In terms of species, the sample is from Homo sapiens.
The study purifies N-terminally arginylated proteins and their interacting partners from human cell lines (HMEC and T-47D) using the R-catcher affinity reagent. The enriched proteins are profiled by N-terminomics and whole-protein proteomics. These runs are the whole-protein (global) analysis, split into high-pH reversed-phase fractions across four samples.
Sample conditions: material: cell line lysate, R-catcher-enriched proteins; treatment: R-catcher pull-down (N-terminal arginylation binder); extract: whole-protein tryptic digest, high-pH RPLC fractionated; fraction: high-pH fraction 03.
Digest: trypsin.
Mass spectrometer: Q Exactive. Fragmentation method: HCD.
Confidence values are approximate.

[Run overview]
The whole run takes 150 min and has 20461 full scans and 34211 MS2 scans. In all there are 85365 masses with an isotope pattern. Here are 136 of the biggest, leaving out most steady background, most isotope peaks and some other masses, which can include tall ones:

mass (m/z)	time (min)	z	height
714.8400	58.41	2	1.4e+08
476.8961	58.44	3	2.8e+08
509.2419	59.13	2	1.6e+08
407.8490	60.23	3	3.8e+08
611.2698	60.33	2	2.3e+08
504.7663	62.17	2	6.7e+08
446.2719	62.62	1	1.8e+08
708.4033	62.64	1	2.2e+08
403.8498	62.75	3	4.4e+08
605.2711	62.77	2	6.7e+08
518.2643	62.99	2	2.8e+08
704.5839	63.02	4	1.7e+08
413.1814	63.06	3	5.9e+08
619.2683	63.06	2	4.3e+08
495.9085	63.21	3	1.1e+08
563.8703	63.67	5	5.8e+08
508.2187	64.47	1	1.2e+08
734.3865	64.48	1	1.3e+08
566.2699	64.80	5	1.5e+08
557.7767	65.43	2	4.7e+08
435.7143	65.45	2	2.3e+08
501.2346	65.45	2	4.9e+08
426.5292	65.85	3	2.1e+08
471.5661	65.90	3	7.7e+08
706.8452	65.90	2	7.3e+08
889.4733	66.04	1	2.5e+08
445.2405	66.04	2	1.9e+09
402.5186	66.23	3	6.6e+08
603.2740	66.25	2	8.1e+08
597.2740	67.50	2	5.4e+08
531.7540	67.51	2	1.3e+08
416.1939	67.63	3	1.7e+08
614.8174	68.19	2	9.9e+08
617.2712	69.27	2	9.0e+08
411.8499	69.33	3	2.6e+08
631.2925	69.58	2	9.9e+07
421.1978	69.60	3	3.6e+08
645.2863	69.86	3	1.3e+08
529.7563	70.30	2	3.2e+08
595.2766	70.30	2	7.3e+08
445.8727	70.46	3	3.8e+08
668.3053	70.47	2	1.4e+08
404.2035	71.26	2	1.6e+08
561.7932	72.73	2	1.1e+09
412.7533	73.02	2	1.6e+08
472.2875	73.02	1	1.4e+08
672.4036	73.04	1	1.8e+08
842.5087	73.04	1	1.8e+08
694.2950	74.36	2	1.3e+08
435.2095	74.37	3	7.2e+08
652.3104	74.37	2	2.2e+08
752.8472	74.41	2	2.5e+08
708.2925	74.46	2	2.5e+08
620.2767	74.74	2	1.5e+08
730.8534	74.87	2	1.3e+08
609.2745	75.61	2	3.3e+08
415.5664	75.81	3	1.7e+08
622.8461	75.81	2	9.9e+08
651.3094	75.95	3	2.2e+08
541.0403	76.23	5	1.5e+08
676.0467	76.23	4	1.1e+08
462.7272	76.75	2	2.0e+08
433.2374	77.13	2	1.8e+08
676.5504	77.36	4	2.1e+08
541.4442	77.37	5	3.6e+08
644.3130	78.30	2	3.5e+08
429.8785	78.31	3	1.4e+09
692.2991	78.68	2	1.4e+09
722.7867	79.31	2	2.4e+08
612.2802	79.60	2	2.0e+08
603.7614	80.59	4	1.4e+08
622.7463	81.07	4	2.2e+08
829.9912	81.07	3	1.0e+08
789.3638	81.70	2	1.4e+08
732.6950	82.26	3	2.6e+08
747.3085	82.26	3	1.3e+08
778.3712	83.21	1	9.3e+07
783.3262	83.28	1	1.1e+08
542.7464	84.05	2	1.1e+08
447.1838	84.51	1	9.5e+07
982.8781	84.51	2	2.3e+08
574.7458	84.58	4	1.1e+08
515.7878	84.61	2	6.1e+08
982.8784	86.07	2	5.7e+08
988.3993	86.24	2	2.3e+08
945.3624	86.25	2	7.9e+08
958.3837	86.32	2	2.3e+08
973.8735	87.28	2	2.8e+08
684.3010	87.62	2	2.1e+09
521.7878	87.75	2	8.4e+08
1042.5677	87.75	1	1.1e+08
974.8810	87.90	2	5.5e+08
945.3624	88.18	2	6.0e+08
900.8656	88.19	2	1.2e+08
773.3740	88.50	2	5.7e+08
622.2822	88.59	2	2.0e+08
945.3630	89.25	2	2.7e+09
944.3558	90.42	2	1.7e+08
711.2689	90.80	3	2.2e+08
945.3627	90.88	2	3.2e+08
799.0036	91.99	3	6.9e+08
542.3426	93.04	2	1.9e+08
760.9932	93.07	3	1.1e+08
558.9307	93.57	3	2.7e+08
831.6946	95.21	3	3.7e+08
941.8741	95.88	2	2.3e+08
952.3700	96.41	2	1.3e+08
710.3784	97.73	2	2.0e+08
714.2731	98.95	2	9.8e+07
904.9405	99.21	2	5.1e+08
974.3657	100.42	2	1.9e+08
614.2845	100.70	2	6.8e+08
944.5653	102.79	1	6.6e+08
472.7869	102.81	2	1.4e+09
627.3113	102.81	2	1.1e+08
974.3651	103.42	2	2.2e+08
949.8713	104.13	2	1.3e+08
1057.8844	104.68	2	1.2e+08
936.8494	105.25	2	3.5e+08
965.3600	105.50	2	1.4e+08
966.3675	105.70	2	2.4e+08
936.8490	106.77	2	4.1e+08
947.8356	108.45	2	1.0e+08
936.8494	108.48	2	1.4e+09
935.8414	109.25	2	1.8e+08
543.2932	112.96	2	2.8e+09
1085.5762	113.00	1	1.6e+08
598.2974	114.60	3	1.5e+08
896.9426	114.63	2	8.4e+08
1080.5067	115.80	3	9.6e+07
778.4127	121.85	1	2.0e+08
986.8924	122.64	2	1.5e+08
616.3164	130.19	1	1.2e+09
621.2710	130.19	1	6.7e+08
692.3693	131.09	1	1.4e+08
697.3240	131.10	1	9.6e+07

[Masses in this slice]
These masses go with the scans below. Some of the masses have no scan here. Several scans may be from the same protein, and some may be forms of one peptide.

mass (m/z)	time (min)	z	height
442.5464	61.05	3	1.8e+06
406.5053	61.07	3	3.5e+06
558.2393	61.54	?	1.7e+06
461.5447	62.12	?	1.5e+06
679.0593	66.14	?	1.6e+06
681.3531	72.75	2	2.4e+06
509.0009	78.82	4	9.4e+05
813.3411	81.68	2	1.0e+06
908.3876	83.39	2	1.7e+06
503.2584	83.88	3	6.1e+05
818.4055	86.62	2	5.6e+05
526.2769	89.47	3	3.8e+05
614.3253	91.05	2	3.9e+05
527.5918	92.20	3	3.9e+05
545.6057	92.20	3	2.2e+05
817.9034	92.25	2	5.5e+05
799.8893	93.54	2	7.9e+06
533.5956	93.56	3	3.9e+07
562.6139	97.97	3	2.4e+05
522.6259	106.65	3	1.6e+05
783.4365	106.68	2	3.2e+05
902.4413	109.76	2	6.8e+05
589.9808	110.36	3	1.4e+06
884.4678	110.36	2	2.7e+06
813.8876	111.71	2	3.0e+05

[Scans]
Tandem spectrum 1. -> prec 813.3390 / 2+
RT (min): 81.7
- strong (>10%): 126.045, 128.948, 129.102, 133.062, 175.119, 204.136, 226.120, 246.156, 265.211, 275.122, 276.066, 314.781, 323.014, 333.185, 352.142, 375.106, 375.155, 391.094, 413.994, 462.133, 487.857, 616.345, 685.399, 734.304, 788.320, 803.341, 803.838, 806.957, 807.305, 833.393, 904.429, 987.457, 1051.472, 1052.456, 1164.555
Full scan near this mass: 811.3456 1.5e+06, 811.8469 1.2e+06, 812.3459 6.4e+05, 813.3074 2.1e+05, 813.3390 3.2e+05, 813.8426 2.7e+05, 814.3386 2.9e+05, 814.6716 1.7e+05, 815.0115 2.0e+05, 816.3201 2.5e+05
Plausible peptides:
1. DC[Carbamidomethyl]DALM[Oxidation]AGC[Carbamidomethyl]IQEAR | 99%
Annotation:
| m/z | ion |
|---|---|
| 175.119 | y1+ |
| 246.156 | y2+ |
| 276.066 | b2+ |
| 391.094 | b3+ |
| 462.133 | b4+ |
| 616.345 | y5+ |
| 833.393 | y7+ |
| 904.429 | y8+ |
| 1051.472 | y9+ |
| 1164.555 | y10+ |

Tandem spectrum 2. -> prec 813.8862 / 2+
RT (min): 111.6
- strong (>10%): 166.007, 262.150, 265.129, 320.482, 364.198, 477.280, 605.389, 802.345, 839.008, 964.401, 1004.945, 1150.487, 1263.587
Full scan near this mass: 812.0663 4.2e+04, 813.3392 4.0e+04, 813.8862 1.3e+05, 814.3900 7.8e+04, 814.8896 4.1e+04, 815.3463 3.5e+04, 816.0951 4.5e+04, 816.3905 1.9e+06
Plausible peptides:
1. [Formyl]-VHVLWWNESADSR | 40%
2. something unlisted | 60%
Annotation:
| m/z | ion |
|---|---|
| 262.150 | y2+ |
| 265.129 | b2+ |
| 364.198 | b3+ |
| 477.280 | b4+ |
| 964.401 | y8+ |
| 1150.487 | y9+ |

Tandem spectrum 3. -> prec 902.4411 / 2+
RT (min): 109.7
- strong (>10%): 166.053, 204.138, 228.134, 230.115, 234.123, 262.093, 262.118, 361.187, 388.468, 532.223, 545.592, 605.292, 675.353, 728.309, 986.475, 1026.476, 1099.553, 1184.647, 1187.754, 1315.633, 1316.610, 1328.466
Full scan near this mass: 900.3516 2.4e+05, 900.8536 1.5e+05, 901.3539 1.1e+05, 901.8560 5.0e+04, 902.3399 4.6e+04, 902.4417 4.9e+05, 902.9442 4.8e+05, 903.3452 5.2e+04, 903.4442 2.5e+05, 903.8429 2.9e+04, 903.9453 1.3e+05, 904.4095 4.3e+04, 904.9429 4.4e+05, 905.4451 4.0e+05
Plausible peptides:
1. NFVQTDLPFHPLTQM[Oxidation] | 98%
Annotation:
| m/z | ion |
|---|---|
| 166.053 | y1+ |
| 228.134 | internal VQ |
| 230.115 | y2-CH4SO+ |
| 234.123 | a2+ |
| 262.118 | b2+ |
| 361.187 | b3+ |
| 605.292 | y5+ |
| 986.475 | y8+ |
| 1099.553 | y9+ |
| 1315.633 | y11+ |

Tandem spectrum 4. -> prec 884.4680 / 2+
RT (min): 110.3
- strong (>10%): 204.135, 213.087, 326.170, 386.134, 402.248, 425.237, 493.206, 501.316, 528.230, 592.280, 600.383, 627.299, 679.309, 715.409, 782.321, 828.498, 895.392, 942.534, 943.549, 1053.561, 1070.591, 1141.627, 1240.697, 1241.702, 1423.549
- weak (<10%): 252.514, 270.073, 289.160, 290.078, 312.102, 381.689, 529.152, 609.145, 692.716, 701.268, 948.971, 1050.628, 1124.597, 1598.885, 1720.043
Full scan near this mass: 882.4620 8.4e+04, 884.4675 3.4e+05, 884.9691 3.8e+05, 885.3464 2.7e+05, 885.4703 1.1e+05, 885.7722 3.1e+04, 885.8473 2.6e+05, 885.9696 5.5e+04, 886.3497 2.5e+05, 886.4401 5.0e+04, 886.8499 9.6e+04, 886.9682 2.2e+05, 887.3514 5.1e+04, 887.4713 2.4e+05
Plausible peptides:
1. SDPDLVAQNIDVVLNR | 99%
Annotation:
| m/z | ion |
|---|---|
| 213.087 | internal DP |
| 289.160 | y2+ |
| 326.170 | internal PDL |
| 402.248 | y3+ |
| 425.237 | internal PDLV |
| 501.316 | y4+ |
| 528.230 | b5+ |
| 600.383 | y5+ |
| 627.299 | b6+ |
| 715.409 | y6+ |
| 828.498 | y7+ |
| 942.534 | y8+ |
| 1053.561 | y9-NH3+ |
| 1070.591 | y9+ |
| 1124.597 | y10-NH3+ |
| 1141.627 | y10+ |
| 1240.697 | y11+ |
| 1241.702 | y11+ isotope |

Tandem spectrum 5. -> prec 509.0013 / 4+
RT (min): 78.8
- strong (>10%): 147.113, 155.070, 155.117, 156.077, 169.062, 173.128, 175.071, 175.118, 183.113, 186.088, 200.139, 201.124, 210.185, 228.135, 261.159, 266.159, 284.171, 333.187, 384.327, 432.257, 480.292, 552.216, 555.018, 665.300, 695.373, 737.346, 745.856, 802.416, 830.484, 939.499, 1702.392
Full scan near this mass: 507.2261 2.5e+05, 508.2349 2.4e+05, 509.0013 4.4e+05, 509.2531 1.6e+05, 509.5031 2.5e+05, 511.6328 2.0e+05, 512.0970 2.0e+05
Plausible peptides:
1. NLDSLGNEHNPFSQPVHK | 90%
Annotation:
| m/z | ion |
|---|---|
| 147.113 | y1+ |
| 173.128 | internal SL-CO |
| 183.113 | internal SL-H2O |
| 200.139 | a2+ |
| 201.124 | internal SL |
| 228.135 | b2+ |
| 266.159 | y2-H2O+ |
| 284.171 | y2+ |
| 480.292 | y4+ |
| 695.373 | y6+ |
| 737.346 | y13-NH3++ |
| 745.856 | y13++ |
| 802.416 | y14++ |
| 939.499 | y8+ |

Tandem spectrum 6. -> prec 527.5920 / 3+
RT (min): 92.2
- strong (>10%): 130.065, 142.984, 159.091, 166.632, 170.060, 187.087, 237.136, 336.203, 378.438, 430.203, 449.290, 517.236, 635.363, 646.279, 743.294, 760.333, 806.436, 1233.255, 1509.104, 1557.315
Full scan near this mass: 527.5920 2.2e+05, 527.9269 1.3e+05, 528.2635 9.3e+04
Plausible peptides:
1. VHVLWWNESAD[Dehydrated]SR | 70%
2. VHVLWWNESADS[Dehydrated]R | 15%
3. something unlisted | 15%
These differ only in where the modification sits.
Annotation (top candidate):
| m/z | ion |
|---|---|
| 159.091 | immonium W |
| 237.136 | b2+ |
| 336.203 | b3+ |
| 430.203 | y4+ |
| 449.290 | b4+ |
| 517.236 | y5+ |
| 635.363 | b5+ |
| 646.279 | y6+ |
| 743.294 | y7-NH3+ |
| 760.333 | y7+ |

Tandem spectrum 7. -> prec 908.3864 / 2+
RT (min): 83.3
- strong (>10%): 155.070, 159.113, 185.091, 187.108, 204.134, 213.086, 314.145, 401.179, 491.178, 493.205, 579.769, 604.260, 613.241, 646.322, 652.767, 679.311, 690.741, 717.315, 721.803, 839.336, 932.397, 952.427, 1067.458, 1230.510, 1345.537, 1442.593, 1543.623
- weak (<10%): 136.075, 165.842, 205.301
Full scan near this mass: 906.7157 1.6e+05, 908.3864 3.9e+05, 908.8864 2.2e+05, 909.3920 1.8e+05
Plausible peptides:
1. VGAWGDYDDSAFMEPR | 90%
Annotation:
| m/z | ion |
|---|---|
| 136.075 | immonium Y |
| 679.311 | y5+ |
| 952.427 | y8+ |
| 1067.458 | y9+ |
| 1230.510 | y10+ |
| 1345.537 | y11+ |

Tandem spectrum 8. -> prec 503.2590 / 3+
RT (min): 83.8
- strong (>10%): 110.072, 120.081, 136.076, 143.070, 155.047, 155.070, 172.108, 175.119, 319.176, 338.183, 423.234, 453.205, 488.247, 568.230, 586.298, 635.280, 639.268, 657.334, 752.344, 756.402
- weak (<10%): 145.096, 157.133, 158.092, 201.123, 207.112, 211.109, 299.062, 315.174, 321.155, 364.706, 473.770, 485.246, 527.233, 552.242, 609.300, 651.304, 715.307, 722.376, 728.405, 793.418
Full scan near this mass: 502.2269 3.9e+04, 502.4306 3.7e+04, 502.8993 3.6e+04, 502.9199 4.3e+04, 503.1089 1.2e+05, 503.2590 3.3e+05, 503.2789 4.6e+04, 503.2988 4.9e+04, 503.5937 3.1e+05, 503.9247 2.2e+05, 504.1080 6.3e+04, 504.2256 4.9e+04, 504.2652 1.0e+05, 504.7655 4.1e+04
Plausible peptides:
1. TALHYAVLADDYR | 90%
Annotation:
| m/z | ion |
|---|---|
| 110.072 | immonium H |
| 136.076 | immonium Y |
| 145.096 | a2+ |
| 158.092 | y1-NH3+ |
| 175.119 | y1+ |
| 321.155 | y2-NH3+ |
| 338.183 | y2+ |
| 423.234 | b4+ |
| 453.205 | y3+ |
| 485.246 | internal ALHY |
| 568.230 | y4+ |
| 586.298 | b5+ |
| 639.268 | y5+ |
| 657.334 | b6+ |
| 728.405 | a7+ |
| 752.344 | y6+ |
| 756.402 | b7+ |

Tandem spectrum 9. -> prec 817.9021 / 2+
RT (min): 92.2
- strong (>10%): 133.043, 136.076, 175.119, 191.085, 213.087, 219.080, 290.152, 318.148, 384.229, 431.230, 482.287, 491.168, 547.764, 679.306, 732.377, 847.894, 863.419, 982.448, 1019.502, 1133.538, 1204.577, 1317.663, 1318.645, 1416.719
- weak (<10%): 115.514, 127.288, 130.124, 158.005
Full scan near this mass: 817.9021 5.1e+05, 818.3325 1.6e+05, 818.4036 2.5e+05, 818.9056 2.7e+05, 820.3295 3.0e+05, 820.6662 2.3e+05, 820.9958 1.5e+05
Plausible peptides:
1. M[Oxidation]AVLANGVMNSLQDR | 99%
Annotation:
| m/z | ion |
|---|---|
| 175.119 | y1+ |
| 191.085 | a2+ |
| 219.080 | b2+ |
| 290.152 | a3+ |
| 318.148 | b3+ |
| 431.230 | b4+ |
| 863.419 | y7+ |
| 1019.502 | y9+ |
| 1133.538 | y10+ |
| 1204.577 | y11+ |
| 1317.663 | y12+ |
| 1416.719 | y13+ |

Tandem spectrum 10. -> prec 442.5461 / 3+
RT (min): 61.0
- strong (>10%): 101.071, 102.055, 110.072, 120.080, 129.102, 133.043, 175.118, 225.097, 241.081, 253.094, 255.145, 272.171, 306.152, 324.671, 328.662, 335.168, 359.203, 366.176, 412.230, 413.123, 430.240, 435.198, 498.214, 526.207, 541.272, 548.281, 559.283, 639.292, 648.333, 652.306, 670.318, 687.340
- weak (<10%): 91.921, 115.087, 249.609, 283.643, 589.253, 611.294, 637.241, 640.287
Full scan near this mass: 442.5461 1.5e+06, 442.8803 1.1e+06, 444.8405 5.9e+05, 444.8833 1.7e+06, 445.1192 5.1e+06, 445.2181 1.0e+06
Plausible peptides:
1. LDHC[Carbamidomethyl]LQEASPR | 99%
Annotation:
| m/z | ion |
|---|---|
| 101.071 | immonium Q |
| 102.055 | immonium E |
| 110.072 | immonium H |
| 133.043 | immonium C(cam) |
| 175.118 | y1+ |
| 225.097 | internal DH-CO |
| 253.094 | internal DH |
| 255.145 | y2-NH3+ |
| 272.171 | y2+ |
| 335.168 | y6-H2O++ |
| 359.203 | y3+ |
| 366.176 | b3+ |
| 412.230 | y4-H2O+ |
| 413.123 | internal DHC[Carbamidomethyl] |
| 430.240 | y4+ |
| 498.214 | a4+ |
| 526.207 | b4+ |
| 541.272 | y5-H2O+ |
| 559.283 | y5+ |
| 611.294 | a5+ |
| 639.292 | b5+ |
| 670.318 | y6-NH3+ |
| 687.340 | y6+ |

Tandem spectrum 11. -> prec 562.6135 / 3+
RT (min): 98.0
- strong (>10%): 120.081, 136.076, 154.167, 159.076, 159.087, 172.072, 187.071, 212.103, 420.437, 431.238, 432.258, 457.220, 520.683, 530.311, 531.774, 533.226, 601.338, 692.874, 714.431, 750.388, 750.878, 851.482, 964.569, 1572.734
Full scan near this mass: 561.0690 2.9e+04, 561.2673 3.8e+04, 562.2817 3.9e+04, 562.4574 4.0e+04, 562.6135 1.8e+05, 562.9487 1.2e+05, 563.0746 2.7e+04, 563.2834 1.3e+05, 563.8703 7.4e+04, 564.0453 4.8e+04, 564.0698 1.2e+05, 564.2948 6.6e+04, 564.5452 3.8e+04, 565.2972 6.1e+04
Plausible peptides:
1. DADGDTFLHIAVAQGR | 99%
Annotation:
| m/z | ion |
|---|---|
| 120.081 | immonium F |
| 159.076 | a2+ |
| 187.071 | b2+ |
| 431.238 | y4+ |
| 530.311 | y5+ |
| 601.338 | y6+ |
| 692.874 | y13++ |
| 714.431 | y7+ |
| 750.388 | y14++ |
| 851.482 | y8+ |
| 964.569 | y9+ |

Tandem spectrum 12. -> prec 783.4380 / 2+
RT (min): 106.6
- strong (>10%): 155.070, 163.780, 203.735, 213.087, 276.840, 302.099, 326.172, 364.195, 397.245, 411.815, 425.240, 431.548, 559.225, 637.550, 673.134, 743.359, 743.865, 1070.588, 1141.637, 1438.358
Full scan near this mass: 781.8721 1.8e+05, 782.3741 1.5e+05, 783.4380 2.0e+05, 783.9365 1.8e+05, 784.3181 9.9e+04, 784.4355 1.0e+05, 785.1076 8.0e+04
Against scan 4, this peptide measures about 202.06 Da lighter. Shared peaks include that scan's y9+ and y10+. Shifted by that mass: that scan's b5+ to 326.172 (b3+ here), b6+ to 425.240 (b4+ here).
Plausible peptides:
1. PDLVAQNIDVVLNR | 90%
Annotation:
| m/z | ion |
|---|---|
| 213.087 | b2+ |
| 326.172 | b3+ |
| 397.245 | a4+ |
| 425.240 | b4+ |
| 1070.588 | y9+ |
| 1141.637 | y10+ |

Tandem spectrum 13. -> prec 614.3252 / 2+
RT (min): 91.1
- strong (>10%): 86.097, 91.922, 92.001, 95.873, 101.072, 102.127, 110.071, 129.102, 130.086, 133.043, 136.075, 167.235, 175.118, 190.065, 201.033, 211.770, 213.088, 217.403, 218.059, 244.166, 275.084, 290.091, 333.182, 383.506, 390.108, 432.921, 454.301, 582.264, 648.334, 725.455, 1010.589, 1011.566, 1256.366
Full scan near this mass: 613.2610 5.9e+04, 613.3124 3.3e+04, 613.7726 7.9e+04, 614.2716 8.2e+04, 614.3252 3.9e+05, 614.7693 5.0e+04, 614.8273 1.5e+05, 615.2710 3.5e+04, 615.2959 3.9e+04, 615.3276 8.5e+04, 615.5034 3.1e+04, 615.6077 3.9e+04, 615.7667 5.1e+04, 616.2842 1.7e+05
Plausible peptides:
1. GC[Carbamidomethyl]GDIGTIPLPK | 99%
Annotation:
| m/z | ion |
|---|---|
| 86.097 | immonium L/I |
| 129.102 | y1-H2O+ |
| 130.086 | y1-NH3+ |
| 133.043 | immonium C(cam) |
| 190.065 | a2+ |
| 218.059 | b2+ |
| 244.166 | y2+ |
| 275.084 | b3+ |
| 390.108 | b4+ |
| 454.301 | y4+ |
| 725.455 | y7+ |
| 1010.589 | y10+ |

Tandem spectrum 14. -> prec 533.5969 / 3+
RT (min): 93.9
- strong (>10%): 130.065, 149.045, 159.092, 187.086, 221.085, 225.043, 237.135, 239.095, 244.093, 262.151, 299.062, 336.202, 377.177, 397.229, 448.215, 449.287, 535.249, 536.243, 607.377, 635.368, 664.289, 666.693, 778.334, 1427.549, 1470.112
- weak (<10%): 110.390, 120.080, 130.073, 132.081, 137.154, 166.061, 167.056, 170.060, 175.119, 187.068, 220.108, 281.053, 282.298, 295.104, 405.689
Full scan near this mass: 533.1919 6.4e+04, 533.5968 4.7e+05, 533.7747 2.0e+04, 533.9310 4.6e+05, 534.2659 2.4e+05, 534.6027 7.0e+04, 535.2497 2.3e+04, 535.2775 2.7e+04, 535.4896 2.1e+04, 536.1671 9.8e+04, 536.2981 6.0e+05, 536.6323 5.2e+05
Plausible peptides:
1. VHVLWWNESADSR | 99%
Annotation:
| m/z | ion |
|---|---|
| 159.092 | immonium W |
| 175.119 | y1+ |
| 237.135 | b2+ |
| 244.093 | internal NE |
| 262.151 | y2+ |
| 336.202 | b3+ |
| 377.177 | y3+ |
| 448.215 | y4+ |
| 449.287 | b4+ |
| 535.249 | y5+ |
| 635.368 | b5+ |
| 664.289 | y6+ |
| 778.334 | y7+ |

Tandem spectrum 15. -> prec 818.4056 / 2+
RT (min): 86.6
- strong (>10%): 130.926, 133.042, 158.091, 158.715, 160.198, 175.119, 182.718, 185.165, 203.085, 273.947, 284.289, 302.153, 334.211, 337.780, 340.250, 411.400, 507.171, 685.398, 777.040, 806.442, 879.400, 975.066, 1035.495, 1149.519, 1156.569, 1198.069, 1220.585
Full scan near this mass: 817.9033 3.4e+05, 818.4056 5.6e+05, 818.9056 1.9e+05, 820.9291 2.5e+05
Plausible peptides:
1. MAVLANGVM[Oxidation]NSLQDR isolated at M+1 | 99%
Annotation:
| m/z | ion |
|---|---|
| 158.091 | y1-NH3+ |
| 175.119 | y1+ |
| 203.085 | b2+ |
| 302.153 | b3+ |
| 879.400 | y7+ |
| 1035.495 | y9+ |
| 1149.519 | y10+ |
| 1156.569 | y11-CH4SO+ |
| 1220.585 | y11+ |

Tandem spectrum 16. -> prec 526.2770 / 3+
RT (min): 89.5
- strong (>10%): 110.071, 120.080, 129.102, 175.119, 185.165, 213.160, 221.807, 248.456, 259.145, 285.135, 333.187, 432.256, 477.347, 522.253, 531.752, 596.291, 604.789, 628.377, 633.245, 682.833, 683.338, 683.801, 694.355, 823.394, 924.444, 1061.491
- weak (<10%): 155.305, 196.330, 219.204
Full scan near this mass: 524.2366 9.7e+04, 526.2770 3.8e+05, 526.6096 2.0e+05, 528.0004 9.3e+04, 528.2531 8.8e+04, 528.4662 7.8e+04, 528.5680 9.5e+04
Plausible peptides:
1. LVGVFHTEYGALN[Deamidated]R | 95%
Annotation:
| m/z | ion |
|---|---|
| 110.071 | immonium H |
| 120.080 | immonium F |
| 175.119 | y1+ |
| 185.165 | a2+ |
| 213.160 | b2+ |
| 285.135 | internal FH |
| 522.253 | y9-H2O++ |
| 604.789 | y10++ |
| 682.833 | y12++ |
| 683.338 | y12++ isotope |
| 694.355 | y6+ |
| 823.394 | y7+ |
| 924.444 | y8+ |

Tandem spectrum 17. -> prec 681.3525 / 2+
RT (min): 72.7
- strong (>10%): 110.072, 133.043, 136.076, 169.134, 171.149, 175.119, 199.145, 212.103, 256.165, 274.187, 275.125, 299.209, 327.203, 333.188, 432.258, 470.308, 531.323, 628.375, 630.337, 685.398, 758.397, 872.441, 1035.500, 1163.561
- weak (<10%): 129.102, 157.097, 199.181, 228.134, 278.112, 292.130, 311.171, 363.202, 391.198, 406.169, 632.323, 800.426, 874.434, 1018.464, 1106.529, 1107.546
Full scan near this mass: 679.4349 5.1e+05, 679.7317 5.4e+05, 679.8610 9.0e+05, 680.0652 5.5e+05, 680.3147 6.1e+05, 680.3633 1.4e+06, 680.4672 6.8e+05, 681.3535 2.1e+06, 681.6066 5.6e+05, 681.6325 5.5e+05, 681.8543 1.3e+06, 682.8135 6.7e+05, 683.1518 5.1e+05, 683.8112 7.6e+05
Plausible peptides:
1. VVGAYNQC[Carbamidomethyl]PVVR | 99%
Annotation:
| m/z | ion |
|---|---|
| 129.102 | internal VG-CO |
| 133.043 | immonium C(cam) |
| 136.076 | immonium Y |
| 157.097 | internal VG |
| 171.149 | a2+ |
| 175.119 | y1+ |
| 199.145 | b2+ |
| 228.134 | internal VGA |
| 256.165 | b3+ |
| 274.187 | y2+ |
| 278.112 | internal YN |
| 292.130 | internal GAY |
| 299.209 | a4+ |
| 327.203 | b4+ |
| 391.198 | internal VGAY |
| 406.169 | internal YNQ |
| 470.308 | y4+ |
| 630.337 | y5+ |
| 758.397 | y6+ |
| 872.441 | y7+ |
| 1035.500 | y8+ |
| 1106.529 | y9+ |
| 1163.561 | y10+ |

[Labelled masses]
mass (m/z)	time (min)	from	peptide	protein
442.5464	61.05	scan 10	LDHC[Carbamidomethyl]LQEASPR	GHDC
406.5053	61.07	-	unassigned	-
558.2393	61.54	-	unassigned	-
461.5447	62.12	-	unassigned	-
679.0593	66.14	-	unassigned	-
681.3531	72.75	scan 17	VVGAYNQC[Carbamidomethyl]PVVR	GHDC
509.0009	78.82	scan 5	NLDSLGNEHNPFSQPVHK	CRYBG1
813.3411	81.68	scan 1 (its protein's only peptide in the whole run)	DC[Carbamidomethyl]DALM[Oxidation]AGC[Carbamidomethyl]IQEAR	CDKN1A (rests on one peptide)
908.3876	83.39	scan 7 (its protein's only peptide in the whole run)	VGAWGDYDDSAFMEPR	POTEE (or a close relative) (rests on one peptide)
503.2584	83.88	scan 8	TALHYAVLADDYR	CLPB
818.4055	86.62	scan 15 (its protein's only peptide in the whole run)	MAVLANGVM[Oxidation]NSLQDR isolated at M+1	ARFGAP2 (rests on one peptide)
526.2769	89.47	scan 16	LVGVFHTEYGALN[Deamidated]R	NIPSNAP3A
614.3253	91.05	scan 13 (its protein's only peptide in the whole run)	GC[Carbamidomethyl]GDIGTIPLPK	UNKL (or a close relative) (rests on one peptide)
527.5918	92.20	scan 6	VHVLWWNESAD[Dehydrated]SR (site uncertain)	NIPSNAP3A (or a close relative)
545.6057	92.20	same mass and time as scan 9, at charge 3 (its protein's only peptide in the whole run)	M[Oxidation]AVLANGVMNSLQDR	ARFGAP2 (rests on one peptide)
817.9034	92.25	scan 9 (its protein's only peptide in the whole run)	M[Oxidation]AVLANGVMNSLQDR	ARFGAP2 (rests on one peptide)
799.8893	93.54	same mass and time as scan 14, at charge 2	VHVLWWNESADSR	NIPSNAP3A (or a close relative)
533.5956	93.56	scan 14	VHVLWWNESADSR	NIPSNAP3A (or a close relative)
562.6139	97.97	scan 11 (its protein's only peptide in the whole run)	DADGDTFLHIAVAQGR	NFKBIZ (rests on one peptide)
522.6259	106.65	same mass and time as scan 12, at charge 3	PDLVAQNIDVVLNR	NXF1
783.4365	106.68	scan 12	PDLVAQNIDVVLNR	NXF1
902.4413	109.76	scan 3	NFVQTDLPFHPLTQM[Oxidation]	SORT1
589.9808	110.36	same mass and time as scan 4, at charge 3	SDPDLVAQNIDVVLNR	NXF1
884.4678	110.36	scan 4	SDPDLVAQNIDVVLNR	NXF1
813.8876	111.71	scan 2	[Formyl]-VHVLWWNESADSR (only a guess)	NIPSNAP3A (or a close relative), if the peptide is right

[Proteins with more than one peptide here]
- Scans 4 and 12: 2 peptides of Nuclear RNA export factor 1 (NXF1, Q9UBU9). These scans cover residues 234-249 of its 619 residues.
- Scans 6, 14 and 16: 2 peptides of Protein NipSnap homolog 3A (NIPSNAP3A, Q9UFN0). These scans cover residues 180-206 of its 247 residues. 1 of the peptides could also come from a close relative. Scan 2 may belong here too.
- Scans 10 and 17: 2 peptides of GH3 domain-containing protein (GHDC, Q8N2G8). These scans cover residues 370-381 and 459-469 of its 530 residues.